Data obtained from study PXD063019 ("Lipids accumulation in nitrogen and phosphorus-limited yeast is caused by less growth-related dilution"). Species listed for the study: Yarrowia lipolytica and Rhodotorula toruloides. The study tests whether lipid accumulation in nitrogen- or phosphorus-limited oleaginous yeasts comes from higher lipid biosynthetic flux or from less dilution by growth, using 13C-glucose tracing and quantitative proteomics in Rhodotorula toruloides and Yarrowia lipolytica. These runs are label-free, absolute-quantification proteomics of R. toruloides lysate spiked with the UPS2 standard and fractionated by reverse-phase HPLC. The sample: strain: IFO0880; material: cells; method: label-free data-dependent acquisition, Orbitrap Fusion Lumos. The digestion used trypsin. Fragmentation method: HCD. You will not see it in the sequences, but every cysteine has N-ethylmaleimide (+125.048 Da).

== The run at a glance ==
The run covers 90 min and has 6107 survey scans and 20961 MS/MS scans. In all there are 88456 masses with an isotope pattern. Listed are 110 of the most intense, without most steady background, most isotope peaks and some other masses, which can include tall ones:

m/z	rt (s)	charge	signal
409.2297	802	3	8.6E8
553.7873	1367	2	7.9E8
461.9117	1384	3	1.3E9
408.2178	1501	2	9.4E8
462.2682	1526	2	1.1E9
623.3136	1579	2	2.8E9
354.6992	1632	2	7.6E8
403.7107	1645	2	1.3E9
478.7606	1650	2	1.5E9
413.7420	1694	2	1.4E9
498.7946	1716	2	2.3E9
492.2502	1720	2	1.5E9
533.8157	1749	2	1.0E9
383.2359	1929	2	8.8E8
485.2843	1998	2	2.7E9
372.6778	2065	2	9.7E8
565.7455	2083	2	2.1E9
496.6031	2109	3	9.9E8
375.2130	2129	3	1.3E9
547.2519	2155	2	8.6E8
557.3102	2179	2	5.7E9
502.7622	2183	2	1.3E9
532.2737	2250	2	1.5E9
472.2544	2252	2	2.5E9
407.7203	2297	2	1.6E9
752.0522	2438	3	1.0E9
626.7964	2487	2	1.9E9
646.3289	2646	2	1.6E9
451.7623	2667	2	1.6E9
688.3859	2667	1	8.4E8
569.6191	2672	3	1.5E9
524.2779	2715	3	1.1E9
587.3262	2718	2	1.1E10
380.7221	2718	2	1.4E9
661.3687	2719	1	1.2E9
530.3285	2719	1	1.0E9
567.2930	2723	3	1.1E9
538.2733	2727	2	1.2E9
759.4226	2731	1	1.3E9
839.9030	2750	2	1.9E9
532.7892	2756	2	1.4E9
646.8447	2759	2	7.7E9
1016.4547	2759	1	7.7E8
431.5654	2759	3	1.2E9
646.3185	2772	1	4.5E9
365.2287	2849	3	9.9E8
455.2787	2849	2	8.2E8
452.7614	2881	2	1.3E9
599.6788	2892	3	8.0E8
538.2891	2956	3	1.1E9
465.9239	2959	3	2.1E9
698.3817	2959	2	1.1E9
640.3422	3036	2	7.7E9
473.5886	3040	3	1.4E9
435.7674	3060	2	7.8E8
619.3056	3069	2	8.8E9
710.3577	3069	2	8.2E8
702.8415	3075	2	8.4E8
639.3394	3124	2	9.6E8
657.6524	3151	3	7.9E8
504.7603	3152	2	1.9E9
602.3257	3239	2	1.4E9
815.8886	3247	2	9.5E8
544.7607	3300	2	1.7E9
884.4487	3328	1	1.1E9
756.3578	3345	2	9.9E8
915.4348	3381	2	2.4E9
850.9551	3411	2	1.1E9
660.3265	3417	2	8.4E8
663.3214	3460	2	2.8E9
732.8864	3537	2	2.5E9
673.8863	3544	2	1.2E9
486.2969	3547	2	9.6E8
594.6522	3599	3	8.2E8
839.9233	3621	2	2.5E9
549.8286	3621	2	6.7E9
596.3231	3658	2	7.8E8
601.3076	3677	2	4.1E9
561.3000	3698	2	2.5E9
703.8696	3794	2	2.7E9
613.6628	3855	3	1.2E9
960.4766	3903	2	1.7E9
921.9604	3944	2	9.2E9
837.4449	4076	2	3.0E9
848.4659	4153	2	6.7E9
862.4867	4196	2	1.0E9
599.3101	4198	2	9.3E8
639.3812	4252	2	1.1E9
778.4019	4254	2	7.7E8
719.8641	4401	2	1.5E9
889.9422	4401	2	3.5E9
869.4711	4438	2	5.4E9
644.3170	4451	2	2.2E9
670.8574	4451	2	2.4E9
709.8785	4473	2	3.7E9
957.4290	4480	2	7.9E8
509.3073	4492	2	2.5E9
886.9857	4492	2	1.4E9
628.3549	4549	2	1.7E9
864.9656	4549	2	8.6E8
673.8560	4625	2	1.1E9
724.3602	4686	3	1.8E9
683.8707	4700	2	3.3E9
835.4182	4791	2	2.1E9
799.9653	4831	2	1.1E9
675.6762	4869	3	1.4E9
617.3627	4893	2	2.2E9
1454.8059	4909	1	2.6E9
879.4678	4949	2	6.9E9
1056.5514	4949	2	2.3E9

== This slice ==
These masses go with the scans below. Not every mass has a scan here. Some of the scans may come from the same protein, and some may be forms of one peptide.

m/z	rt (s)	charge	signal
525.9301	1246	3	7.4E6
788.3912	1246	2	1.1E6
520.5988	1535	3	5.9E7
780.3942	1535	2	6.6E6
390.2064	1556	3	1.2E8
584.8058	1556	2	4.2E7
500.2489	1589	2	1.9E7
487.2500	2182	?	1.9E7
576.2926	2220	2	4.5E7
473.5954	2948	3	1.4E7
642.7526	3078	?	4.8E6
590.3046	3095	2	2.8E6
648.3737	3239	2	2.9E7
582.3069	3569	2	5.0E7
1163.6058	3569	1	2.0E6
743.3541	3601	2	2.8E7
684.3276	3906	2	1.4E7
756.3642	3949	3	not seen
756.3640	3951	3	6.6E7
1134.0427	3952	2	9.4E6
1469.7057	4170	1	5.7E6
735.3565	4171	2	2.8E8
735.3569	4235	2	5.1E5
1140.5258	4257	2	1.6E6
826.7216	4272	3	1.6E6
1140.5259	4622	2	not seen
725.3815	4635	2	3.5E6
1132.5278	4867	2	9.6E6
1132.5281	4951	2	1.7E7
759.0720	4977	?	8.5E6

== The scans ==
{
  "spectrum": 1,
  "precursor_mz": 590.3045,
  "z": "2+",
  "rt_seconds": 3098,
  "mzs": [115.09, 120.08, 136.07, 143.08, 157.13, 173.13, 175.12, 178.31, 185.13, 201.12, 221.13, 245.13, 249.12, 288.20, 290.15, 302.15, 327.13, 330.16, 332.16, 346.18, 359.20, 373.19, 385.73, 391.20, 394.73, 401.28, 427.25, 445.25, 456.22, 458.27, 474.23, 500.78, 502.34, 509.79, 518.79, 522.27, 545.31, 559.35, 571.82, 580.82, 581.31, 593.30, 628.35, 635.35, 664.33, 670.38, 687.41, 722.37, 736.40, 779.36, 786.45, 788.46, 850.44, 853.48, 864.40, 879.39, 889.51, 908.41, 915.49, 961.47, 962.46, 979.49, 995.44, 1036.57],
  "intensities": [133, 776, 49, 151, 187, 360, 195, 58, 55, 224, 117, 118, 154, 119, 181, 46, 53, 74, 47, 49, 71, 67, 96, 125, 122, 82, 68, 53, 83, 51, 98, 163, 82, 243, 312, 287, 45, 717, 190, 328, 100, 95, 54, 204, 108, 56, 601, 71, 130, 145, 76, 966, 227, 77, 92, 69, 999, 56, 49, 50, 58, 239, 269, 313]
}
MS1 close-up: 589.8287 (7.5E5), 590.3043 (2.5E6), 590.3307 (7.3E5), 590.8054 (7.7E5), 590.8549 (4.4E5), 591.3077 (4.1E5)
Peak identities: 175.12 is y1 +R | 288.20 is y2 +I | 522.27 is y4 +SM[Oxidation] | 635.35 is y5 +I | 736.40 is y6 +T | 850.44 is y7 +N | 979.49 is y8 +E | 201.12 is b2 +SL | 330.16 is b3 +E | 458.27 is y4-CH4SO | 786.45 is y7-CH4SO | 915.49 is y8-CH4SO | 961.47 is y8-H2O | 962.46 is y8-NH3 | 173.13 is a2
Top hit: SLENTISM[Oxidation]IR
Certainty: 99%
Source protein: Serine/threonine-protein phosphatase (RHTO0S_06e06348g, A0A061B287)

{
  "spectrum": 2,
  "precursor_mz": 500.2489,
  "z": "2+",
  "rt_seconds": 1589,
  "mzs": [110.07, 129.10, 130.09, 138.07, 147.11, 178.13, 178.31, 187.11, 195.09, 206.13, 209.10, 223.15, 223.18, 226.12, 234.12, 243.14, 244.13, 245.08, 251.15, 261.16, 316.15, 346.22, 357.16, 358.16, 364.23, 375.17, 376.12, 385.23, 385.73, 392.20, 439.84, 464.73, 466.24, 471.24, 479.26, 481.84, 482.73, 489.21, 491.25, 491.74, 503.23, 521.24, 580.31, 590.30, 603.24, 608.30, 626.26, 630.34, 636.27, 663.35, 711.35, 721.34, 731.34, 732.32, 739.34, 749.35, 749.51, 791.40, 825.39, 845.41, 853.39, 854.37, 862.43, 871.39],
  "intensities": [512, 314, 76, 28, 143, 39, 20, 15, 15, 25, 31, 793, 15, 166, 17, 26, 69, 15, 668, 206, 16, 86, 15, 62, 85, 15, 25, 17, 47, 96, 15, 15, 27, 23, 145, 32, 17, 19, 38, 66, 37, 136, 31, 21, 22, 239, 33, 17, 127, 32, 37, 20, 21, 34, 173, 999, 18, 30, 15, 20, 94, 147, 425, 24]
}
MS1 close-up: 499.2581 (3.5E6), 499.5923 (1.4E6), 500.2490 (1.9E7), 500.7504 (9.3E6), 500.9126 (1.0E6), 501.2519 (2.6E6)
Peak identities: 147.11 is y1 +K | 261.16 is y2 +N | 392.20 is y3 +M | 521.24 is y4 +E | 636.27 is y5 +D | 749.35 is y6 +I | 862.43 is y7 +I | 251.15 is b2 +HI | 364.23 is b3 +I | 479.26 is b4 +D | 608.30 is b5 +E | 739.34 is b6 +M | 853.39 is b7 +N | 129.10 is y1-H2O | 130.09 is y1-NH3 | 243.14 is y2-H2O | 244.13 is y2-NH3 | 375.17 is y3-NH3 | 503.23 is y4-H2O | 731.34 is y6-H2O | 732.32 is y6-NH3 | 845.41 is y7-NH3 | 346.22 is b3-H2O | 590.30 is b5-H2O | 721.34 is b6-H2O | 223.15 is a2 | 580.31 is a5 | 711.35 is a6 | 825.39 is a7 | 491.25 is p-H2O 2+ | 491.74 is p-NH3 2+ | 245.08 is internal DE | 358.16 is internal IDE | 376.12 is internal DEM | 471.24 is internal IIDE | 110.07 is imm H
Top hit: HIIDEMNK
Certainty: 99%
Source protein: RHTO0S08e07008g1_1 (RHTO0S_08e07008g, A0A061B7J6)

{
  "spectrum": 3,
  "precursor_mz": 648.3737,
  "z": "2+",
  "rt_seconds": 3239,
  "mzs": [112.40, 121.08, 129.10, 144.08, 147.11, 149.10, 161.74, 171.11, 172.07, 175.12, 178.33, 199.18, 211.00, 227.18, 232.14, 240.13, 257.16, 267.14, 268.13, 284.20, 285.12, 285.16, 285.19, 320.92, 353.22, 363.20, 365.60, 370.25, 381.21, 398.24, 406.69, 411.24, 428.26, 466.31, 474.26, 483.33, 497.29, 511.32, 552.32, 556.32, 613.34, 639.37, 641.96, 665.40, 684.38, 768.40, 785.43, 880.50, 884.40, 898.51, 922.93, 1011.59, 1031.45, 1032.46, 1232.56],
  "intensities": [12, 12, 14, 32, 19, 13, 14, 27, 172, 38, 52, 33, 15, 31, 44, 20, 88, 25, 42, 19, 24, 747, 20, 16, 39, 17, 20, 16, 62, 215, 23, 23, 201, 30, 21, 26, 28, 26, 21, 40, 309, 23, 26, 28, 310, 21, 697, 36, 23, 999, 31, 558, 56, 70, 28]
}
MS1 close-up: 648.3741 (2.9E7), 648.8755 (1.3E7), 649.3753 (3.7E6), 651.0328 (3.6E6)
Peak identities: 175.12 is y1 +R | 232.14 is y2 +G | 428.26 is y4 +PV | 556.32 is y5 +Q | 613.34 is y6 +G | 684.38 is y7 +A | 785.43 is y8 +T | 898.51 is y9 +L | 1011.59 is y10 +I | 172.07 is b2 +NG | 285.16 is b3 +L | 398.24 is b4 +I | 511.32 is b5 +L | 411.24 is y4-NH3 | 768.40 is y8-NH3 | 880.50 is y9-H2O | 497.29 is y10-H2O 2+ | 267.14 is b3-H2O | 268.13 is b3-NH3 | 381.21 is b4-NH3 | 665.40 is b7-H2O | 144.08 is a2 | 257.16 is a3 | 370.25 is a4 | 483.33 is a5 | 639.37 is p-H2O 2+ | 171.11 is internal GL | 199.18 is internal LI-CO | 227.18 is internal LI | 284.20 is internal GLI
Top hit: NGLILTAGQPVGR
Certainty: 99%
Source protein: RHTO0S08e07008g1_1 (RHTO0S_08e07008g, A0A061B7J6)

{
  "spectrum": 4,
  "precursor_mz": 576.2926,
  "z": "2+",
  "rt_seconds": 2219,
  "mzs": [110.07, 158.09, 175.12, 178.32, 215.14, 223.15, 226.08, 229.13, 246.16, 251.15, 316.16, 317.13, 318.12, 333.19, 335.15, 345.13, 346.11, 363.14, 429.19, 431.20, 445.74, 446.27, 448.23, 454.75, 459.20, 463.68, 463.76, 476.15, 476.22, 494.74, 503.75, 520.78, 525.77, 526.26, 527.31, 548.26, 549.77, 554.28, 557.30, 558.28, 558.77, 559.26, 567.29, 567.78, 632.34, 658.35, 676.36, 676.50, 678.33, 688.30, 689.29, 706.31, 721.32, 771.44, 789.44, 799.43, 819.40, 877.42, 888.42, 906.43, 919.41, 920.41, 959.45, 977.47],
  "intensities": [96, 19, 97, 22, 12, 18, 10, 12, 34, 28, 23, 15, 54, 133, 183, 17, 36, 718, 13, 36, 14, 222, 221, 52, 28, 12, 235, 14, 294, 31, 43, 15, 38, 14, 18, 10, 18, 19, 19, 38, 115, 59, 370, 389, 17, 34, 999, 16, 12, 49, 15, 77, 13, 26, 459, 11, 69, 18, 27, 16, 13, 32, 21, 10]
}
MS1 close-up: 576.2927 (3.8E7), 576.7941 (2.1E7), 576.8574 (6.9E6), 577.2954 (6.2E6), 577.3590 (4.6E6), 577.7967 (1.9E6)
Peak identities: 175.12 is y1 +R | 246.16 is y2 +A | 333.19 is y3 +S | 446.27 is y4 +L | 676.36 is y6 +TE | 789.44 is y7 +L | 463.76 is y8 2+ +H | 520.78 is y9 2+ +N | 226.08 is b2 +[Gln->pyro-Glu]-QN | 363.14 is b3 +H | 476.22 is b4 +L | 706.31 is b6 +TE | 819.40 is b7 +L | 906.43 is b8 +S | 977.47 is b9 +A | 158.09 is y1-NH3 | 229.13 is y2-NH3 | 316.16 is y3-NH3 | 557.30 is y5-H2O | 558.28 is y5-NH3 | 658.35 is y6-H2O | 771.44 is y7-H2O | 454.75 is y8-H2O 2+ | 345.13 is b3-H2O | 346.11 is b3-NH3 | 459.20 is b4-NH3 | 559.26 is b5-H2O | 688.30 is b6-H2O | 689.29 is b6-NH3 | 888.42 is b8-H2O | 959.45 is b9-H2O | 335.15 is a3 | 448.23 is a4 | 567.29 is p-H2O 2+ | 567.78 is p-NH3 2+ | 215.14 is internal LT | 223.15 is internal HL-CO | 251.15 is internal HL | 110.07 is imm H
Top hit: [Gln->pyro-Glu]-QNHLTELSAR
Certainty: 99%
Source protein: assimilatory sulfite reductase (NADPH) (FGENESH: predicted gene_1.333, A0A0K3C730)

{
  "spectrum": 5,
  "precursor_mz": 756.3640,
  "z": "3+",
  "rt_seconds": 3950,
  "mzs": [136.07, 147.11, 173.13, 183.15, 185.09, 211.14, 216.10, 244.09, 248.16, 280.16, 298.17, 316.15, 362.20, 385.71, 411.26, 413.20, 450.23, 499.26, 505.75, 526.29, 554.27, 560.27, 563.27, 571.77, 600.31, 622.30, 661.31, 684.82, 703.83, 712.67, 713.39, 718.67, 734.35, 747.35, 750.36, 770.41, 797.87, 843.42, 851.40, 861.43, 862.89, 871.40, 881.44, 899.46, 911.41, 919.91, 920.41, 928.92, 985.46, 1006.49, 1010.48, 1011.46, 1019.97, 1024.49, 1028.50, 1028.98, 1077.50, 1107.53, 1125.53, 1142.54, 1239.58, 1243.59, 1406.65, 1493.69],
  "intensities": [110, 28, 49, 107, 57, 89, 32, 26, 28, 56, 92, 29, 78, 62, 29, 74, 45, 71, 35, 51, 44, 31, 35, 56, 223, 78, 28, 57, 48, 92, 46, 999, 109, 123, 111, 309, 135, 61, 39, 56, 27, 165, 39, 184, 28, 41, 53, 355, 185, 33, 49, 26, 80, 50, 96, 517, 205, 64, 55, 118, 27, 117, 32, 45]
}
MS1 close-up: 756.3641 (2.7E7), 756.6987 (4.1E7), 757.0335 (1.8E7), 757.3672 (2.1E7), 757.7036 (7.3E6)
Peak identities: 147.11 is y1 +K | 248.16 is y2 +T | 362.20 is y3 +N | 499.26 is y4 +H | 600.31 is y5 +T | 713.39 is y6 +I | 770.41 is y7 +G | 385.71 is y7 2+ | 899.46 is y8 +E | 450.23 is y8 2+ | 1028.50 is y9 +E | 1142.54 is y10 +N | 571.77 is y10 2+ | 1243.59 is y11 +T | 622.30 is y11 2+ | 1406.65 is y12 +Y | 703.83 is y12 2+ | 1493.69 is y13 +S | 747.35 is y13 2+ | 797.87 is y14 2+ +T | 871.40 is y15 2+ +F | 928.92 is y16 2+ +D | 985.46 is y17 2+ +I | 1028.98 is y18 2+ +S | 1077.50 is y19 2+ +P | 718.67 is y19 3+ | 211.14 is b2 +LP | 298.17 is b3 +S | 411.26 is b4 +I | 526.29 is b5 +D | 861.43 is b8 +FTS | 1024.49 is b9 +Y | 1125.53 is b10 +T | 1239.58 is b11 +N | 881.44 is y8-H2O | 1011.46 is y9-NH3 | 505.75 is y9-H2O 2+ | 862.89 is y15-NH3 2+ | 919.91 is y16-H2O 2+ | 920.41 is y16-NH3 2+ | 1019.97 is y18-H2O 2+ | 280.16 is b3-H2O | 843.42 is b8-H2O | 1006.49 is b9-H2O | 1107.53 is b10-H2O | 183.15 is a2 | 750.36 is p-H2O 3+ | 185.09 is internal PS | 216.10 is internal TN | 244.09 is internal NE | 316.15 is internal SID | 413.20 is internal PSID | 560.27 is internal PSIDF | 661.31 is internal PSIDFT | 136.07 is imm Y
Top hit: LPSIDFTSYTNEEGITHNTK
Certainty: 99%
Source protein: Serine/threonine-protein phosphatase (RHTO0S_06e06348g, A0A061B287)

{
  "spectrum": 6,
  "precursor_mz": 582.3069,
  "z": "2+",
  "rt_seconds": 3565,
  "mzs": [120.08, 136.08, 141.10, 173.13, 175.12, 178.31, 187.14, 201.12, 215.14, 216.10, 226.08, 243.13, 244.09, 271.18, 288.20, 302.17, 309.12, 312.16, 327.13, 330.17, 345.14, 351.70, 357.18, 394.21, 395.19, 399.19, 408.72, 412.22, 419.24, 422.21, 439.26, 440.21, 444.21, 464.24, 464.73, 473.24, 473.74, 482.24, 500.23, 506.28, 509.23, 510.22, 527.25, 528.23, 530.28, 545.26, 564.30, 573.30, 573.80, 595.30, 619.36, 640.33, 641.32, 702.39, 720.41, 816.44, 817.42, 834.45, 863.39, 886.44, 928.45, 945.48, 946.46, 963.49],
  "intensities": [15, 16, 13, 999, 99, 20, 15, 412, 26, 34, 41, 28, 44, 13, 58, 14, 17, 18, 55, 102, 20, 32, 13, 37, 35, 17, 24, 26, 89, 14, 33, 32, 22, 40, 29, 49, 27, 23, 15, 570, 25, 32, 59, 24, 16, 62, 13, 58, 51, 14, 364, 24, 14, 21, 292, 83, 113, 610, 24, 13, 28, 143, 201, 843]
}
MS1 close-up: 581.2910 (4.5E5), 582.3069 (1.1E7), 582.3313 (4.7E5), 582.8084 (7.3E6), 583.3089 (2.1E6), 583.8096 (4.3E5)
Against scan 1, this peptide measures about 16.00 Da lighter. Recurring here: that scan's b2, b3, y1 and y2. Moved by the same mass: scan 1's y4 to 506.28, y5 to 619.36, y6 to 720.41, y7 to 834.45, y8 to 963.49.
Peak identities: 175.12 is y1 +R | 288.20 is y2 +I | 419.24 is y3 +M | 506.28 is y4 +S | 619.36 is y5 +I | 720.41 is y6 +T | 834.45 is y7 +N | 963.49 is y8 +E | 482.24 is y8 2+ | 201.12 is b2 +SL | 330.17 is b3 +E | 444.21 is b4 +N | 545.26 is b5 +T | 271.18 is y2-NH3 | 702.39 is y6-H2O | 351.70 is y6-H2O 2+ | 816.44 is y7-H2O | 817.42 is y7-NH3 | 408.72 is y7-H2O 2+ | 945.48 is y8-H2O | 946.46 is y8-NH3 | 473.24 is y8-H2O 2+ | 473.74 is y8-NH3 2+ | 530.28 is y9-NH3 2+ | 312.16 is b3-H2O | 527.25 is b5-H2O | 528.23 is b5-NH3 | 640.33 is b6-H2O | 641.32 is b6-NH3 | 173.13 is a2 | 302.17 is a3 | 573.30 is p-H2O 2+ | 573.80 is p-NH3 2+ | 187.14 is internal TI-CO | 215.14 is internal TI | 216.10 is internal NT | 226.08 is internal EN-H2O | 243.13 is internal LE | 244.09 is internal EN | 327.13 is internal ENT-H2O | 345.14 is internal ENT | 357.18 is internal LEN
Top hit: SLENTISMIR
Certainty: 99%
Source protein: Serine/threonine-protein phosphatase (RHTO0S_06e06348g, A0A061B287)

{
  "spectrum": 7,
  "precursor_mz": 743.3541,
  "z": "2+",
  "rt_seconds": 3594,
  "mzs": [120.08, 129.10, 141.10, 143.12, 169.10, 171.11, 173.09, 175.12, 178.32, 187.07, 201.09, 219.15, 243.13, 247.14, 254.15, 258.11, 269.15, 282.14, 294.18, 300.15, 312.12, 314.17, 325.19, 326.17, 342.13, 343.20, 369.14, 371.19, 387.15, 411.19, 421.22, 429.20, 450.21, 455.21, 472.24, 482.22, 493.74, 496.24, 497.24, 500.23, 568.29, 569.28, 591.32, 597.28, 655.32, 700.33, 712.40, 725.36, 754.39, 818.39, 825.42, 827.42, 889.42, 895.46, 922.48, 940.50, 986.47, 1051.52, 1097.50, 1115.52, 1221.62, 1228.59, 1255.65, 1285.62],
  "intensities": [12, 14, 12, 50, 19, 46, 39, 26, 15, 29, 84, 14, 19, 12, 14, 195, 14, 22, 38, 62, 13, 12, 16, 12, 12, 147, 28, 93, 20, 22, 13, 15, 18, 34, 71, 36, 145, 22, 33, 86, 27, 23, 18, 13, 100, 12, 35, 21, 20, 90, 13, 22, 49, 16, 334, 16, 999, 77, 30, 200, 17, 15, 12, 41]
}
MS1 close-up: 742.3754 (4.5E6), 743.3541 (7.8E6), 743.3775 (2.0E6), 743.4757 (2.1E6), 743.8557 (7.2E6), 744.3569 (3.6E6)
Peak identities: 175.12 is y1 +R | 421.22 is y3 +M[Oxidation]V | 568.29 is y4 +F | 655.32 is y5 +S | 818.39 is y6 +Y | 889.42 is y7 +A | 986.47 is y8 +P | 493.74 is y8 2+ | 1115.52 is y9 +E | 1228.59 is y10 +L | 1285.62 is y11 +G | 201.09 is b2 +AE | 258.11 is b3 +G | 371.19 is b4 +L | 500.23 is b5 +E | 597.28 is b6 +P | 591.32 is y5-CH4SO | 754.39 is y6-CH4SO | 825.42 is y7-CH4SO | 922.48 is y8-CH4SO | 1051.52 is y9-CH4SO | 1097.50 is y9-H2O | 1221.62 is y11-CH4SO | 482.22 is b5-H2O | 173.09 is a2 | 343.20 is a4 | 472.24 is a5 | 141.10 is internal PA-CO | 143.12 is internal GL-CO | 169.10 is internal PA | 171.11 is internal GL | 187.07 is internal EG | 243.13 is internal LE | 282.14 is internal EGL-H2O | 300.15 is internal EGL | 429.20 is internal EGLE | 120.08 is imm F
Top hit: AEGLEPAYSFM[Oxidation]VR
Certainty: 99%
Source protein: assimilatory sulfite reductase (NADPH) (FGENESH: predicted gene_1.333, A0A0K3C730)

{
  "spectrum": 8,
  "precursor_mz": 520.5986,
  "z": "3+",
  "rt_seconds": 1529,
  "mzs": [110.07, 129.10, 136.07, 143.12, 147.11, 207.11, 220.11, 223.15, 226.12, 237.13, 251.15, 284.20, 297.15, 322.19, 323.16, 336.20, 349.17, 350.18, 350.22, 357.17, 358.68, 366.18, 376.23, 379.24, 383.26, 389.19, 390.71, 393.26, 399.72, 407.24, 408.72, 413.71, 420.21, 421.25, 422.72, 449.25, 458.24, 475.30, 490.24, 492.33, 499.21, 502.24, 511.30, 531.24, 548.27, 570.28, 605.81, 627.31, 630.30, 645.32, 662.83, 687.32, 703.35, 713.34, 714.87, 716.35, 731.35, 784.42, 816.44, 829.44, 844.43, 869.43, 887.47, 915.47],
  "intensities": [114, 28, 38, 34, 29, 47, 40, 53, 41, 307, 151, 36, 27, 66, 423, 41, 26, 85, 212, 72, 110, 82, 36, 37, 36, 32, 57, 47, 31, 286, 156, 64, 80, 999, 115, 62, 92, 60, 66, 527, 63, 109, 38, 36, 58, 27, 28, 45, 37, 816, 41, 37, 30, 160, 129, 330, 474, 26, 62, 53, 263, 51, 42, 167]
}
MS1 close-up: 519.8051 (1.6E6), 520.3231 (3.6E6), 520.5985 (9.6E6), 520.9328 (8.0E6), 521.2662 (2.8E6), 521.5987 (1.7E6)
Peak identities: 147.11 is y1 +K | 349.17 is y3 +SD | 420.21 is y4 +A | 548.27 is y5 +Q | 645.32 is y6 +P | 323.16 is y6 2+ | 716.35 is y7 +A | 358.68 is y7 2+ | 829.44 is y8 +I | 714.87 is y14 2+ | 389.19 is b3 +MTR | 630.30 is b6 +PGS | 731.35 is b7 +T | 366.18 is b7 2+ | 844.43 is b8 +I | 422.72 is b8 2+ | 915.47 is b9 +A | 458.24 is b9 2+ | 129.10 is y1-H2O | 531.24 is y5-NH3 | 627.31 is y6-H2O | 713.34 is b7-H2O | 357.17 is b7-H2O 2+ | 413.71 is b8-H2O 2+ | 703.35 is a7 | 816.44 is a8 | 887.47 is a9 | 226.12 is internal PQ | 297.15 is internal APQ | 499.21 is internal PQASD
Top hit: MTRPGSTIAPQASDK
Certainty: 99%
Source protein: RHTO0S08e07008g1_1 (RHTO0S_08e07008g, A0A061B7J6)

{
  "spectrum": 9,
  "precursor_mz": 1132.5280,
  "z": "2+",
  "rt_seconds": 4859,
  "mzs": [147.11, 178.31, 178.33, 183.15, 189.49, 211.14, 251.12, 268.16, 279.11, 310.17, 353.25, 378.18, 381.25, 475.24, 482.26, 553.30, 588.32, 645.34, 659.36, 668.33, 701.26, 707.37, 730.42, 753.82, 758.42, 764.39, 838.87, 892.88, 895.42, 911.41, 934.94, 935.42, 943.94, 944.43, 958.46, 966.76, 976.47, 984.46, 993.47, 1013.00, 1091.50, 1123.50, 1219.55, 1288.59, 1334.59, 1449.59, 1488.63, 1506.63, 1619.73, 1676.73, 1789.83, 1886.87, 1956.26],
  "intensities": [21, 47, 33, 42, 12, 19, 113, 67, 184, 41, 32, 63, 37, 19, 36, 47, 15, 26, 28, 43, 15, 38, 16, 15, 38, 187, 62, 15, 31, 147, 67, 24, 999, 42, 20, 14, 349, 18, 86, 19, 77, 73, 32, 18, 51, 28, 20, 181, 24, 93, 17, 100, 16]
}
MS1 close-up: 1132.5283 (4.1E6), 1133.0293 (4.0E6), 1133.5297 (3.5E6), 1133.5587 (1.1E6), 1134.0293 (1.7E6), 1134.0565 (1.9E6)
Peak identities: 147.11 is y1 +K | 310.17 is y2 +Y | 482.26 is y4 +TA | 707.37 is y6 +PQ | 764.39 is y7 +G | 976.47 is y9 +PD | 1091.50 is y10 +D | 1219.55 is y11 +Q | 1334.59 is y12 +D | 1449.59 is y13 +D | 1506.63 is y14 +G | 753.82 is y14 2+ | 1619.73 is y15 +L | 1676.73 is y16 +G | 838.87 is y16 2+ | 1789.83 is y17 +L | 895.42 is y17 2+ | 1886.87 is y18 +P | 943.94 is y18 2+ | 993.47 is y19 2+ +V | 279.11 is b2 +MF | 378.18 is b3 +V | 475.24 is b4 +P | 588.32 is b5 +L | 645.34 is b6 +G | 758.42 is b7 +L | 1288.59 is b12 | 958.46 is y9-H2O | 1488.63 is y14-H2O | 934.94 is y18-H2O 2+ | 935.42 is y18-NH3 2+ | 984.46 is y19-H2O 2+ | 251.12 is a2 | 183.15 is internal PL-CO | 211.14 is internal PL | 268.16 is internal PLG | 381.25 is internal PLGL | 553.30 is internal PLGLGD
Top hit: MFVPLGLGDDQDPDGPQTAYK
Certainty: 99%
Source protein: assimilatory sulfite reductase (NADPH) (FGENESH: predicted gene_1.333, A0A0K3C730)

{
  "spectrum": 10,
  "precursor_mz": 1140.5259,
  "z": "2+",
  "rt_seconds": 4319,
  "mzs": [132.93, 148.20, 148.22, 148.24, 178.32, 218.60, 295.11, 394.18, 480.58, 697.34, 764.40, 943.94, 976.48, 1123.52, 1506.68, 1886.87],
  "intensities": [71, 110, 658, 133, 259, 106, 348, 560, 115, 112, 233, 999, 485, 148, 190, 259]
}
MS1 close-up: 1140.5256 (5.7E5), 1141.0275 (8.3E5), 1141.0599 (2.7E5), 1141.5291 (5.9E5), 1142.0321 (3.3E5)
Compared with scan 9, this peptide measures about 16.00 Da heavier. The peaks in common include scan 9's y7, y9, y18 and y18 2+. Moved by the same mass: that scan's b2 to 295.11, b3 to 394.18.
Peak identities: 764.40 is y7 | 976.48 is y9 +PD | 1886.87 is y18 | 943.94 is y18 2+ | 295.11 is b2 +M[Oxidation]F | 394.18 is b3 +V
Top hit: M[Oxidation]FVPLGLGDDQDPDGPQTAYK
Certainty: 60%
Source protein: assimilatory sulfite reductase (NADPH) (FGENESH: predicted gene_1.333, A0A0K3C730), if the peptide is right

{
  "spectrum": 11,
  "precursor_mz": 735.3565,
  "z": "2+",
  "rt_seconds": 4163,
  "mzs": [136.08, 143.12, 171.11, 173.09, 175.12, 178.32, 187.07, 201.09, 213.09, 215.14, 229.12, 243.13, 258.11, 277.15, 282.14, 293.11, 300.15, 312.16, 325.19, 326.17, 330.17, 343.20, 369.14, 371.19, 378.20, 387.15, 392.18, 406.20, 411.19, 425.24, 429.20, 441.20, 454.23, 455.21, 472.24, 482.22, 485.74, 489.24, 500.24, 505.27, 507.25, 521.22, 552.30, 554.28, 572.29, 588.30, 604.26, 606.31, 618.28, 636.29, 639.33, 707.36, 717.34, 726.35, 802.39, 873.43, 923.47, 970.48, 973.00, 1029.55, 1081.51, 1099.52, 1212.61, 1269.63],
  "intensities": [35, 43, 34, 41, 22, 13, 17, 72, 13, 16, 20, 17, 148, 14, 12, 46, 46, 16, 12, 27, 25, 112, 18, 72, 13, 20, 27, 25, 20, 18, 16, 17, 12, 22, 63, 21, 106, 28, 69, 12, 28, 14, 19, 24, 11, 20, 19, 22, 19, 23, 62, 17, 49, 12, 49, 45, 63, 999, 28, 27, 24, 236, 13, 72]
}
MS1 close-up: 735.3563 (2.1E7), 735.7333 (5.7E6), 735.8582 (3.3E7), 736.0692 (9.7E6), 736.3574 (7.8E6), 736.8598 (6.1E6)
Relative to scan 7, this peptide measures about 16.00 Da lighter. Recurring here: that scan's b2, b3, b4, b5 and y1. Shifted by that mass: that scan's y4 to 552.30, y5 to 639.33, y6 to 802.39, y7 to 873.43, y8 to 970.48.
Peak identities: 175.12 is y1 +R | 552.30 is y4 +FMV | 639.33 is y5 +S | 802.39 is y6 +Y | 873.43 is y7 +A | 970.48 is y8 +P | 485.74 is y8 2+ | 1099.52 is y9 +E | 1212.61 is y10 +L | 1269.63 is y11 +G | 201.09 is b2 +AE | 258.11 is b3 +G | 371.19 is b4 +L | 500.24 is b5 +E | 1081.51 is y9-H2O | 482.22 is b5-H2O | 173.09 is a2 | 343.20 is a4 | 472.24 is a5 | 726.35 is p-H2O 2+ | 143.12 is internal GL-CO | 171.11 is internal GL | 187.07 is internal EG | 215.14 is internal LE-CO | 243.13 is internal LE | 282.14 is internal EGL-H2O | 300.15 is internal EGL | 429.20 is internal EGLE | 136.08 is imm Y
Top hit: AEGLEPAYSFMVR
Certainty: 99%
Source protein: assimilatory sulfite reductase (NADPH) (FGENESH: predicted gene_1.333, A0A0K3C730)

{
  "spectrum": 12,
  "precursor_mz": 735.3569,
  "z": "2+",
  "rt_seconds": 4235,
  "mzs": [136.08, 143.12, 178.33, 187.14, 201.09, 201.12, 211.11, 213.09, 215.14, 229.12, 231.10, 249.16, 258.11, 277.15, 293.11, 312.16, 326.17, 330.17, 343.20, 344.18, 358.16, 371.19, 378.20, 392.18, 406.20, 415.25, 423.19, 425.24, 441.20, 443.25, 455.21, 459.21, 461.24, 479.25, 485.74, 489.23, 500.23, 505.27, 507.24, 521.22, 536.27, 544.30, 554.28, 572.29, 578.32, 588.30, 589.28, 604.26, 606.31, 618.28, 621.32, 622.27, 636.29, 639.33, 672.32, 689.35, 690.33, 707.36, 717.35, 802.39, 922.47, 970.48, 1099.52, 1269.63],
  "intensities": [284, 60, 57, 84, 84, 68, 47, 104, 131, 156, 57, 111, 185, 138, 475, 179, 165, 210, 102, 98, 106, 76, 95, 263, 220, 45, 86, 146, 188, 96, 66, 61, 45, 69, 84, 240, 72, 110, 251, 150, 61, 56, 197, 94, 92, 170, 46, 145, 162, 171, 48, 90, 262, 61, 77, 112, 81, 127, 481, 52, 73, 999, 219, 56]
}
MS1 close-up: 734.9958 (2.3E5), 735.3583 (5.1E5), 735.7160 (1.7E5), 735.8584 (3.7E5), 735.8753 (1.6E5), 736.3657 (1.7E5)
The same precursor as scan 11. Recurring here: scan 11's b3, b4, b5, y6, y8, y8 2+, y9 and y11.
Peak identities: 802.39 is y6 | 970.48 is y8 +PA | 485.74 is y8 2+ | 1099.52 is y9 +E | 1269.63 is y11 +GL | 201.09 is b2 +AE | 258.11 is b3 +G | 371.19 is b4 +L | 500.23 is b5 +E | 621.32 is y5-H2O | 343.20 is a4 | 136.08 is imm Y
Top hit: AEGLEPAYSFMVR
Certainty: 99%
Source protein: assimilatory sulfite reductase (NADPH) (FGENESH: predicted gene_1.333, A0A0K3C730)

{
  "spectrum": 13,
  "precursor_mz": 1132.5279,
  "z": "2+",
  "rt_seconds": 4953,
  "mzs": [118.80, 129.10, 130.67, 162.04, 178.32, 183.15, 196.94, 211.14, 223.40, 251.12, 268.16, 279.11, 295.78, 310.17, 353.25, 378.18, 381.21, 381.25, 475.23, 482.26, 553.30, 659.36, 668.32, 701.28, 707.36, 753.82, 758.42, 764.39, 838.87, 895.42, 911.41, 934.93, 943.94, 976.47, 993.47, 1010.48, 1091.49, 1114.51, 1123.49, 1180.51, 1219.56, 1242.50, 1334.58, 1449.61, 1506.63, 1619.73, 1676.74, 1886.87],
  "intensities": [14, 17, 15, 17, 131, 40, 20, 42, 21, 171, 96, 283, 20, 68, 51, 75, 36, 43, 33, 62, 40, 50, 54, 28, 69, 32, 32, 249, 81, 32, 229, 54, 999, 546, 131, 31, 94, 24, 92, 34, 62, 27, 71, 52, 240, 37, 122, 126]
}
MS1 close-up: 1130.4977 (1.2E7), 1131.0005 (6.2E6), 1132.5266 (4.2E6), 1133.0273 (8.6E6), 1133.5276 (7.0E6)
The same precursor as scan 9, but 2 min later. Shared peaks include that scan's y14 2+, y15, y16, y16 2+, y17 2+, y18, y18 2+ and y19 2+.
Peak identities: 310.17 is y2 +YK | 482.26 is y4 +TA | 707.36 is y6 +PQ | 764.39 is y7 +G | 976.47 is y9 +PD | 1091.49 is y10 +D | 1219.56 is y11 +Q | 1334.58 is y12 +D | 1449.61 is y13 +D | 1506.63 is y14 +G | 753.82 is y14 2+ | 1619.73 is y15 +L | 1676.74 is y16 +G | 838.87 is y16 2+ | 895.42 is y17 2+ +L | 1886.87 is y18 +P | 943.94 is y18 2+ | 993.47 is y19 2+ +V | 279.11 is b2 +MF | 378.18 is b3 +V | 475.23 is b4 +P | 758.42 is b7 +LGL | 129.10 is y1-H2O | 934.93 is y18-H2O 2+ | 251.12 is a2 | 183.15 is internal PL-CO | 211.14 is internal PL | 268.16 is internal PLG | 381.25 is internal PLGL | 553.30 is internal PLGLGD
Top hit: MFVPLGLGDDQDPDGPQTAYK
Certainty: 99%
Source protein: assimilatory sulfite reductase (NADPH) (FGENESH: predicted gene_1.333, A0A0K3C730)

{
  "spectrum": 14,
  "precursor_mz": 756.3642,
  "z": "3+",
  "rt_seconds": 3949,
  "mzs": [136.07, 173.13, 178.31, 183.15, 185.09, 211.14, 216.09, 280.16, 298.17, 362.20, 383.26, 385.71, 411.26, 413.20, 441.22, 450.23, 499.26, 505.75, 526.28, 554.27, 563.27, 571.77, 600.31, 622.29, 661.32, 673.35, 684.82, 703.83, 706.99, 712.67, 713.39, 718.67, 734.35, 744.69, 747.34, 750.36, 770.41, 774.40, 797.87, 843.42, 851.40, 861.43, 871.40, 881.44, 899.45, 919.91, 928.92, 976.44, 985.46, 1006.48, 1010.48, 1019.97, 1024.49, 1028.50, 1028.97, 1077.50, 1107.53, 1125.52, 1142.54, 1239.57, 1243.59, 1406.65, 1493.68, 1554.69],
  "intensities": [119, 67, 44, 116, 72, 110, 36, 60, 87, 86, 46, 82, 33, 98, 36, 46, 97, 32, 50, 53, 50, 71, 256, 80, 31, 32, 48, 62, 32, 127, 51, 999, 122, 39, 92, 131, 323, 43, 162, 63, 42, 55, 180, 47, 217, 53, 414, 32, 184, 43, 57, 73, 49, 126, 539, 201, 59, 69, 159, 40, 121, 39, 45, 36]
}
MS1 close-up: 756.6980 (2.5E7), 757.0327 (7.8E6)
The same precursor as scan 5 and at about the same time. Recurring here: that scan's y13 2+, y14 2+, y15 2+, y16 2+, y17 2+, y18 2+, y19 2+ and y19 3+.
Peak identities: 362.20 is y3 +NTK | 499.26 is y4 +H | 600.31 is y5 +T | 713.39 is y6 +I | 770.41 is y7 +G | 385.71 is y7 2+ | 899.45 is y8 +E | 450.23 is y8 2+ | 1028.50 is y9 +E | 1142.54 is y10 +N | 571.77 is y10 2+ | 1243.59 is y11 +T | 622.29 is y11 2+ | 1406.65 is y12 +Y | 703.83 is y12 2+ | 1493.68 is y13 +S | 747.34 is y13 2+ | 797.87 is y14 2+ +T | 871.40 is y15 2+ +F | 928.92 is y16 2+ +D | 985.46 is y17 2+ +I | 1028.97 is y18 2+ +S | 1077.50 is y19 2+ +P | 718.67 is y19 3+ | 211.14 is b2 +LP | 298.17 is b3 +S | 411.26 is b4 +I | 526.28 is b5 +D | 673.35 is b6 +F | 774.40 is b7 +T | 861.43 is b8 +S | 1024.49 is b9 +Y | 1239.57 is b11 +TN | 1554.69 is b14 +EEG | 881.44 is y8-H2O | 441.22 is y8-H2O 2+ | 505.75 is y9-H2O 2+ | 919.91 is y16-H2O 2+ | 976.44 is y17-H2O 2+ | 1019.97 is y18-H2O 2+ | 280.16 is b3-H2O | 843.42 is b8-H2O | 1006.48 is b9-H2O | 1107.53 is b10-H2O | 183.15 is a2 | 383.26 is a4 | 750.36 is p-H2O 3+ | 185.09 is internal PS | 216.09 is internal TN | 413.20 is internal PSID | 661.32 is internal PSIDFT | 136.07 is imm Y
Top hit: LPSIDFTSYTNEEGITHNTK
Certainty: 99%
Source protein: Serine/threonine-protein phosphatase (RHTO0S_06e06348g, A0A061B287)

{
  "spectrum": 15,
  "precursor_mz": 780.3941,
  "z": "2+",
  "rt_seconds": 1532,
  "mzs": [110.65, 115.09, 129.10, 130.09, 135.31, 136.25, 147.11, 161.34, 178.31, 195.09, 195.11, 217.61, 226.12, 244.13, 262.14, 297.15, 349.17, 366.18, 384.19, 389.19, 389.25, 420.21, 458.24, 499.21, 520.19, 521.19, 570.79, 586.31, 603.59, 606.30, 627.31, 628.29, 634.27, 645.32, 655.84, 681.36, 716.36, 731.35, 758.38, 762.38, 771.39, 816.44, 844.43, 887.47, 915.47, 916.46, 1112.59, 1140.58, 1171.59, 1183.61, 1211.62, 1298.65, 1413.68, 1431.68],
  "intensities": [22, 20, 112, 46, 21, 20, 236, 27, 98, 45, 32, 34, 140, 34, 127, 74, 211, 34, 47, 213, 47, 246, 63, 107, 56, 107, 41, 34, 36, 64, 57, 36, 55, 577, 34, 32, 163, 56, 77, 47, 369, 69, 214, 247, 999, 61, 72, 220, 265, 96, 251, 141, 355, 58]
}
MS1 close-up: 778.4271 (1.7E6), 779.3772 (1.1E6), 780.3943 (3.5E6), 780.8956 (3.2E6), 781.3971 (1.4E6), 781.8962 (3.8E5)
The same neutral mass as scan 8, in a different charge state and at about the same time. Shared peaks include that scan's b8, b9, b9 2+, y1, y3, y4, y6 and y7.
Peak identities: 147.11 is y1 +K | 262.14 is y2 +D | 349.17 is y3 +S | 420.21 is y4 +A | 645.32 is y6 +PQ | 716.36 is y7 +A | 1171.59 is y12 | 586.31 is y12 2+ | 389.19 is b3 +MTR | 731.35 is b7 | 366.18 is b7 2+ | 844.43 is b8 +I | 915.47 is b9 +A | 458.24 is b9 2+ | 1140.58 is b11 +PQ | 570.79 is b11 2+ | 1211.62 is b12 +A | 606.30 is b12 2+ | 1298.65 is b13 +S | 1413.68 is b14 +D | 129.10 is y1-H2O | 130.09 is y1-NH3 | 244.13 is y2-H2O | 627.31 is y6-H2O | 628.29 is y6-NH3 | 655.84 is y13-NH3 2+ | 816.44 is a8 | 887.47 is a9 | 1112.59 is a11 | 771.39 is p-H2O 2+ | 226.12 is internal PQ | 297.15 is internal APQ | 384.19 is internal PQAS | 499.21 is internal PQASD
Top hit: MTRPGSTIAPQASDK
Certainty: 99%
Source protein: RHTO0S08e07008g1_1 (RHTO0S_08e07008g, A0A061B7J6)

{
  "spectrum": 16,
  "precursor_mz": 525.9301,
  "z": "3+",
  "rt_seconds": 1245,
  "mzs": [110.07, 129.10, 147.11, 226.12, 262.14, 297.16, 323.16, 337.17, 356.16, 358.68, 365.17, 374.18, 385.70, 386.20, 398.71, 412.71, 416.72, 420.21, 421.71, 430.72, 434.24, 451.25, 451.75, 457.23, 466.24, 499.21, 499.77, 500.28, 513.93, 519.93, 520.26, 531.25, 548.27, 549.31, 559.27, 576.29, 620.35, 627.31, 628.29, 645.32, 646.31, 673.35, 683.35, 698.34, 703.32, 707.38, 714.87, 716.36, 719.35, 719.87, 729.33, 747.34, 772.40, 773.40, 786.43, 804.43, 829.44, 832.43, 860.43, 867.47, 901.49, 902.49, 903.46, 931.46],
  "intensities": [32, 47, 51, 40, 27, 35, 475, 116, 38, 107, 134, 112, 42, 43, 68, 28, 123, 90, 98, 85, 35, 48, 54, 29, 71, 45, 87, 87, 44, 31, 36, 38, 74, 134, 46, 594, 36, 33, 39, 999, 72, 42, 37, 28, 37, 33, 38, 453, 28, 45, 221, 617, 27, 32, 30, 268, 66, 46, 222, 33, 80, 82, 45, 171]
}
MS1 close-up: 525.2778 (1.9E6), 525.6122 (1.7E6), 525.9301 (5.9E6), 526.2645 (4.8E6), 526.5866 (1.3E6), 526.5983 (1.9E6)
Relative to scan 8, this peptide measures about 15.99 Da heavier. Recurring here: that scan's y1, y4, y6, y6 2+, y7, y7 2+, y8 and y14 2+. Shifted by that mass, divided by the ion's charge: scan 8's b7 to 747.34, b7 2+ to 374.18, b8 to 860.43, b8 2+ to 430.72, b9 to 931.46.
Peak identities: 147.11 is y1 +K | 262.14 is y2 +D | 420.21 is y4 +AS | 645.32 is y6 +PQ | 323.16 is y6 2+ | 716.36 is y7 +A | 358.68 is y7 2+ | 829.44 is y8 +I | 714.87 is y14 2+ | 559.27 is b5 | 747.34 is b7 +ST | 374.18 is b7 2+ | 860.43 is b8 +I | 430.72 is b8 2+ | 931.46 is b9 +A | 466.24 is b9 2+ | 129.10 is y1-H2O | 531.25 is y5-NH3 | 627.31 is y6-H2O | 698.34 is y7-H2O | 683.35 is b7-CH4SO | 729.33 is b7-H2O | 365.17 is b7-H2O 2+ | 421.71 is b8-H2O 2+ | 867.47 is b9-CH4SO | 457.23 is b9-H2O 2+ | 719.35 is a7 | 832.43 is a8 | 520.26 is p-NH3 3+ | 226.12 is internal PQ | 297.16 is internal APQ | 499.21 is internal PQASD
Top hit: M[Oxidation]TRPGSTIAPQASDK
Certainty: 99%
Source protein: RHTO0S08e07008g1_1 (RHTO0S_08e07008g, A0A061B7J6)

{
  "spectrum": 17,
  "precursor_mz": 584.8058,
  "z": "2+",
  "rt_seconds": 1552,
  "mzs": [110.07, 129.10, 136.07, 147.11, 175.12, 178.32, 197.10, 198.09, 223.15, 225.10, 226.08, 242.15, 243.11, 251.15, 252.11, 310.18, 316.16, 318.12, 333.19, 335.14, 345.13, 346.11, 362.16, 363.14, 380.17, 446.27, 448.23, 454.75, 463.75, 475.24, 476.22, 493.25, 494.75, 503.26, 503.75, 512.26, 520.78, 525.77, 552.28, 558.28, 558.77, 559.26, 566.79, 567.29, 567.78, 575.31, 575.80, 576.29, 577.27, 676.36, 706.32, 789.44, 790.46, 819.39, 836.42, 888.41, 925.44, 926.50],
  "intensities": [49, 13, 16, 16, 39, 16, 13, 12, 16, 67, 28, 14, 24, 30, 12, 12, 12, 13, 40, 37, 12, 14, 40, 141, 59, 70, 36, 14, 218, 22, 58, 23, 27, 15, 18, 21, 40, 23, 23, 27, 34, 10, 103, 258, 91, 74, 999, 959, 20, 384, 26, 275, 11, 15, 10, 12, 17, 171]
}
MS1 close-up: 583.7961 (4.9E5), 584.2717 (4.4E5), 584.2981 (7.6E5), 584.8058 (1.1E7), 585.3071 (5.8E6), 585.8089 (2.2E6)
Relative to scan 4, this peptide measures about 17.03 Da heavier. Recurring here: that scan's y1, y3, y4, y6, y7, y8 2+ and y9 2+. Shifted by that mass: that scan's b2 to 243.11, b3 to 380.17, b4 to 493.25, b7 to 836.42.
Peak identities: 175.12 is y1 +R | 333.19 is y3 +SA | 446.27 is y4 +L | 575.31 is y5 +E | 676.36 is y6 +T | 789.44 is y7 +L | 926.50 is y8 +H | 463.75 is y8 2+ | 520.78 is y9 2+ +N | 243.11 is b2 +QN | 380.17 is b3 +H | 493.25 is b4 +L | 836.42 is b7 +TEL | 316.16 is y3-NH3 | 558.28 is y5-NH3 | 454.75 is y8-H2O 2+ | 512.26 is y9-NH3 2+ | 225.10 is b2-H2O | 226.08 is b2-NH3 | 362.16 is b3-H2O | 363.14 is b3-NH3 | 475.24 is b4-H2O | 476.22 is b4-NH3 | 577.27 is b5-NH3 | 706.32 is b6-NH3 | 819.39 is b7-NH3 | 575.80 is p-H2O 2+ | 576.29 is p-NH3 2+ | 223.15 is internal HL-CO | 251.15 is internal HL | 252.11 is internal NH | 110.07 is imm H
Top hit: QNHLTELSAR
Certainty: 99%
Source protein: assimilatory sulfite reductase (NADPH) (FGENESH: predicted gene_1.333, A0A0K3C730)

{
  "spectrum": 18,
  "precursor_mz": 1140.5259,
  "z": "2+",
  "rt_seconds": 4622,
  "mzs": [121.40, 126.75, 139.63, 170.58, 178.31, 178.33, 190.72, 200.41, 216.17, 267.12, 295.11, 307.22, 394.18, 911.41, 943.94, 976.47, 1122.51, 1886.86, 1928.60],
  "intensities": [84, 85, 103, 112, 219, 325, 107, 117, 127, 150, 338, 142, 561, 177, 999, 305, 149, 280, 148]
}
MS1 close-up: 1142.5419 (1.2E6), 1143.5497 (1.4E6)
Against scan 9, this peptide measures about 16.00 Da heavier. Recurring here: that scan's y9, y18 and y18 2+. Moved by the same mass: that scan's b2 to 295.11, b3 to 394.18.
Peak identities: 976.47 is y9 | 1886.86 is y18 | 943.94 is y18 2+ | 295.11 is b2 +M[Oxidation]F | 394.18 is b3 +V | 267.12 is a2
Top hit: M[Oxidation]FVPLGLGDDQDPDGPQTAYK
Certainty: 60%
Source protein: assimilatory sulfite reductase (NADPH) (FGENESH: predicted gene_1.333, A0A0K3C730), if the peptide is right

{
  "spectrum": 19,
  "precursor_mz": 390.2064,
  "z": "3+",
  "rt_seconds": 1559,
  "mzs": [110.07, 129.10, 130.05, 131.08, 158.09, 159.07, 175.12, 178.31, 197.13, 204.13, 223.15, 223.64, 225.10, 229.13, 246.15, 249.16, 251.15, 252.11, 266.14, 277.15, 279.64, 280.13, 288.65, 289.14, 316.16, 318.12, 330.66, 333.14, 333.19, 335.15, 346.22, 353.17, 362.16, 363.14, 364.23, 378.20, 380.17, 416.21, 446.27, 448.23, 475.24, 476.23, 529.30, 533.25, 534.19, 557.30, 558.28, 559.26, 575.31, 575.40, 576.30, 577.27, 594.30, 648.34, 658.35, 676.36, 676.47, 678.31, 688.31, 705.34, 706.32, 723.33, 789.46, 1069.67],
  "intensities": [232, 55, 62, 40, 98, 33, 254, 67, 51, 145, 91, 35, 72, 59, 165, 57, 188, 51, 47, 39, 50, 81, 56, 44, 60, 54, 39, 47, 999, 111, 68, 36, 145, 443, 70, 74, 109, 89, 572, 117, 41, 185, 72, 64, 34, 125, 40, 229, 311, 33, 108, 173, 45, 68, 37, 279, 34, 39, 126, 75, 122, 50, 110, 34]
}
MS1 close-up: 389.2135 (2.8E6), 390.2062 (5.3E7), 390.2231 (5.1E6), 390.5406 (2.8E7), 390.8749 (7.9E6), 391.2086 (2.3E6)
The same neutral mass as scan 17, in a different charge state and at about the same time. Shared peaks include scan 17's b3, y1, y3, y4, y5, y6 and y7.
Peak identities: 175.12 is y1 +R | 246.15 is y2 +A | 333.19 is y3 +S | 446.27 is y4 +L | 223.64 is y4 2+ | 575.31 is y5 +E | 676.36 is y6 +T | 789.46 is y7 +L | 380.17 is b3 +QNH | 594.30 is b5 +LT | 723.33 is b6 +E | 158.09 is y1-NH3 | 229.13 is y2-NH3 | 316.16 is y3-NH3 | 557.30 is y5-H2O | 558.28 is y5-NH3 | 658.35 is y6-H2O | 225.10 is b2-H2O | 362.16 is b3-H2O | 363.14 is b3-NH3 | 475.24 is b4-H2O | 476.23 is b4-NH3 | 577.27 is b5-NH3 | 288.65 is b5-H2O 2+ | 289.14 is b5-NH3 2+ | 705.34 is b6-H2O | 706.32 is b6-NH3 | 353.17 is b6-H2O 2+ | 131.08 is internal SA-CO | 159.07 is internal SA | 223.15 is internal HL-CO | 251.15 is internal HL | 252.11 is internal NH | 110.07 is imm H
Top hit: QNHLTELSAR
Certainty: 99%
Source protein: assimilatory sulfite reductase (NADPH) (FGENESH: predicted gene_1.333, A0A0K3C730)

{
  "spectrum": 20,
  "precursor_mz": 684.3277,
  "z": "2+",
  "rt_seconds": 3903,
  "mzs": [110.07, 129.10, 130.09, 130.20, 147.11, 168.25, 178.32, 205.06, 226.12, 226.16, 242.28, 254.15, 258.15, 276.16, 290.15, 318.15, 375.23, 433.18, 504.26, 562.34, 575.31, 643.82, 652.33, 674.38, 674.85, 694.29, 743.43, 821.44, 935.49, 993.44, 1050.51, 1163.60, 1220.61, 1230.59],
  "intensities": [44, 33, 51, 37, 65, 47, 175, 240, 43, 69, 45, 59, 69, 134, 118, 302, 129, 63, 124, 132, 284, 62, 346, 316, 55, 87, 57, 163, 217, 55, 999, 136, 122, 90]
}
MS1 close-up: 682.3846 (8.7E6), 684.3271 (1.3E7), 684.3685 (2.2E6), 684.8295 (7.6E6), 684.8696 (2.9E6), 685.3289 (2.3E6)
Peak identities: 147.11 is y1 +K | 276.16 is y2 +E | 375.23 is y3 +V | 504.26 is y4 +E | 575.31 is y5 +A | 674.38 is y6 +V | 821.44 is y7 +F | 935.49 is y8 +N | 1050.51 is y9 +D | 1163.60 is y10 +I | 1220.61 is y11 +G | 205.06 is b2 +M[Oxidation]G | 318.15 is b3 +I | 433.18 is b4 +D | 694.29 is b6 +NF | 993.44 is b9 +VAE | 129.10 is y1-H2O | 130.09 is y1-NH3 | 258.15 is y2-H2O | 254.15 is b3-CH4SO | 290.15 is a3 | 652.33 is p-CH4SO 2+
Top hit: M[Oxidation]GIDNFVAEVEK
Certainty: 99%
Source protein: assimilatory sulfite reductase (NADPH) (FGENESH: predicted gene_1.333, A0A0K3C730)

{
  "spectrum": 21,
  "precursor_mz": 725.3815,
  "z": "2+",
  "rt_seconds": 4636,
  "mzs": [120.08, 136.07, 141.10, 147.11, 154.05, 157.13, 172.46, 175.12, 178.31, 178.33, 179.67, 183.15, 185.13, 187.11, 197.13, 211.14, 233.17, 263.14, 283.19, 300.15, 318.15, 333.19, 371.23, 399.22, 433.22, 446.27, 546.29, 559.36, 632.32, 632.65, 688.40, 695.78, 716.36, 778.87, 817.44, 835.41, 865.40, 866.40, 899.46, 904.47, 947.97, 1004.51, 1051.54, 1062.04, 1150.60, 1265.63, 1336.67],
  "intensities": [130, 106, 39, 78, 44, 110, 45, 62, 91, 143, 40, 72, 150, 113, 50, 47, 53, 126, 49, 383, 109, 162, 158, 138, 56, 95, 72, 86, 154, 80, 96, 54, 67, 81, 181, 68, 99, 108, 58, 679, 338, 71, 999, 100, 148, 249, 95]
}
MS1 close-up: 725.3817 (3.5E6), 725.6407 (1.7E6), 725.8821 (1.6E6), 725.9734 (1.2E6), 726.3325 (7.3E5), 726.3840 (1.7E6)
Peak identities: 175.12 is y1 +R | 333.19 is y3 +SA | 446.27 is y4 +L | 559.36 is y5 +L | 688.40 is y6 +E | 817.44 is y7 +E | 904.47 is y8 +S | 1051.54 is y9 +F | 1150.60 is y10 +V | 1265.63 is y11 +D | 1336.67 is y12 +A | 185.13 is b2 +LA | 300.15 is b3 +D | 399.22 is b4 +V | 546.29 is b5 +F | 157.13 is a2 | 371.23 is a4 | 120.08 is imm F
Top hit: LADVFSEELLSAR
Certainty: 99%
Source protein: Proteophosphoglycan ppg4 (AAT19DRAFT_16170, A0A2T0A5X7)

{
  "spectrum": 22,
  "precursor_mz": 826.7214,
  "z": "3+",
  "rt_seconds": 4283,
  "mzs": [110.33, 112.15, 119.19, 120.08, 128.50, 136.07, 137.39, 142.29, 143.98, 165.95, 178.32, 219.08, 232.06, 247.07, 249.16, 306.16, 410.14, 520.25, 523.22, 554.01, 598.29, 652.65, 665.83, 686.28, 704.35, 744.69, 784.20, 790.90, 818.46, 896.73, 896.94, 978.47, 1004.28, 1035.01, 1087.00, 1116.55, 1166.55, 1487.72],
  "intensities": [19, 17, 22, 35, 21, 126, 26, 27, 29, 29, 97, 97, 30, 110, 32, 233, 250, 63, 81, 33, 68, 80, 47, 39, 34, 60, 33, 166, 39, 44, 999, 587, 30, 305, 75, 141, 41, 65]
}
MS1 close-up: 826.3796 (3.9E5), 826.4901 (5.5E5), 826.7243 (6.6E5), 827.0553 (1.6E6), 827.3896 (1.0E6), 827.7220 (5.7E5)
Peak identities: 306.16 is y2 +MR | 520.25 is y4 +VD | 665.83 is y12 2+ | 790.90 is y14 2+ +LH | 896.94 is y16 2+ +PD | 978.47 is y17 2+ +Y | 1035.01 is y18 2+ +L | 1116.55 is y19 2+ +Y | 744.69 is y19 3+ | 247.07 is b2 +DM | 410.14 is b3 +Y | 523.22 is b4 +L | 686.28 is b5 +Y | 1087.00 is b19 2+ | 219.08 is a2 | 136.07 is imm Y
Top hit: DMYLYPDLHGNRSPLADVDMR
Certainty: 90%
Source protein: RHTO0S08e07008g1_1 (RHTO0S_08e07008g, A0A061B7J6)

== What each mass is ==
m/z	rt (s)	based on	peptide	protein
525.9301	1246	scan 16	M[Oxidation]TRPGSTIAPQASDK	RHTO0S08e07008g1_1 (A0A061B7J6)
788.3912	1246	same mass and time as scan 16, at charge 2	M[Oxidation]TRPGSTIAPQASDK	RHTO0S08e07008g1_1 (A0A061B7J6)
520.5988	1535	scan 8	MTRPGSTIAPQASDK	RHTO0S08e07008g1_1 (A0A061B7J6)
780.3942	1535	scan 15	MTRPGSTIAPQASDK	RHTO0S08e07008g1_1 (A0A061B7J6)
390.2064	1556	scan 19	QNHLTELSAR	assimilatory sulfite reductase (NADPH) (A0A0K3C730)
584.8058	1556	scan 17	QNHLTELSAR	assimilatory sulfite reductase (NADPH) (A0A0K3C730)
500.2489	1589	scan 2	HIIDEMNK	RHTO0S08e07008g1_1 (A0A061B7J6)
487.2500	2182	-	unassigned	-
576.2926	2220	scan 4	[Gln->pyro-Glu]-QNHLTELSAR	assimilatory sulfite reductase (NADPH) (A0A0K3C730)
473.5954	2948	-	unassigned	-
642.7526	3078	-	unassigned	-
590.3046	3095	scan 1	SLENTISM[Oxidation]IR	Serine/threonine-protein phosphatase (A0A061B287)
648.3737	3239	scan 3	NGLILTAGQPVGR	RHTO0S08e07008g1_1 (A0A061B7J6)
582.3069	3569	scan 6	SLENTISMIR	Serine/threonine-protein phosphatase (A0A061B287)
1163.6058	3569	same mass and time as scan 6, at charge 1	SLENTISMIR	Serine/threonine-protein phosphatase (A0A061B287)
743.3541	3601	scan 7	AEGLEPAYSFM[Oxidation]VR	assimilatory sulfite reductase (NADPH) (A0A0K3C730)
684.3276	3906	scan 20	M[Oxidation]GIDNFVAEVEK	assimilatory sulfite reductase (NADPH) (A0A0K3C730)
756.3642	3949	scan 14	LPSIDFTSYTNEEGITHNTK	Serine/threonine-protein phosphatase (A0A061B287)
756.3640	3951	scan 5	LPSIDFTSYTNEEGITHNTK	Serine/threonine-protein phosphatase (A0A061B287)
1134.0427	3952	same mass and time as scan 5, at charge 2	LPSIDFTSYTNEEGITHNTK	Serine/threonine-protein phosphatase (A0A061B287)
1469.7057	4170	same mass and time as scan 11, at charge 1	AEGLEPAYSFMVR	assimilatory sulfite reductase (NADPH) (A0A0K3C730)
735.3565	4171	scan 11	AEGLEPAYSFMVR	assimilatory sulfite reductase (NADPH) (A0A0K3C730)
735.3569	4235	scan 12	AEGLEPAYSFMVR	assimilatory sulfite reductase (NADPH) (A0A0K3C730)
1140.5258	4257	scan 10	M[Oxidation]FVPLGLGDDQDPDGPQTAYK (uncertain)	assimilatory sulfite reductase (NADPH) (A0A0K3C730), if the peptide is right
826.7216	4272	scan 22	DMYLYPDLHGNRSPLADVDMR	RHTO0S08e07008g1_1 (A0A061B7J6)
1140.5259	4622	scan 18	M[Oxidation]FVPLGLGDDQDPDGPQTAYK (uncertain)	assimilatory sulfite reductase (NADPH) (A0A0K3C730), if the peptide is right
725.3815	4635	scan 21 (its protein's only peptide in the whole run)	LADVFSEELLSAR	Proteophosphoglycan ppg4 (A0A2T0A5X7) (rests on one peptide)
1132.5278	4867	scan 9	MFVPLGLGDDQDPDGPQTAYK	assimilatory sulfite reductase (NADPH) (A0A0K3C730)
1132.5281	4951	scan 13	MFVPLGLGDDQDPDGPQTAYK	assimilatory sulfite reductase (NADPH) (A0A0K3C730)
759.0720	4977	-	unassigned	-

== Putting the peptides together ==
- Scans 1, 5, 6 and 14: 2 peptides of Serine/threonine-protein phosphatase (RHTO0S_06e06348g, A0A061B287). These scans cover residues 26-45 and 636-645 of its 692 residues.
- Scans 2, 3, 8, 15, 16 and 22: 4 peptides of RHTO0S08e07008g1_1 (RHTO0S_08e07008g, A0A061B7J6). These scans cover residues 244-256, 407-427, 459-466 and 554-568 of its 600 residues.
- Scans 4, 7, 9, 11, 12, 13, 17, 19 and 20: 4 peptides of assimilatory sulfite reductase (NADPH) (FGENESH: predicted gene_1.333, A0A0K3C730). These scans cover residues 795-804, 966-986, 1066-1078 and 1312-1323 of its 1573 residues. Scans 10 and 18 may belong here too.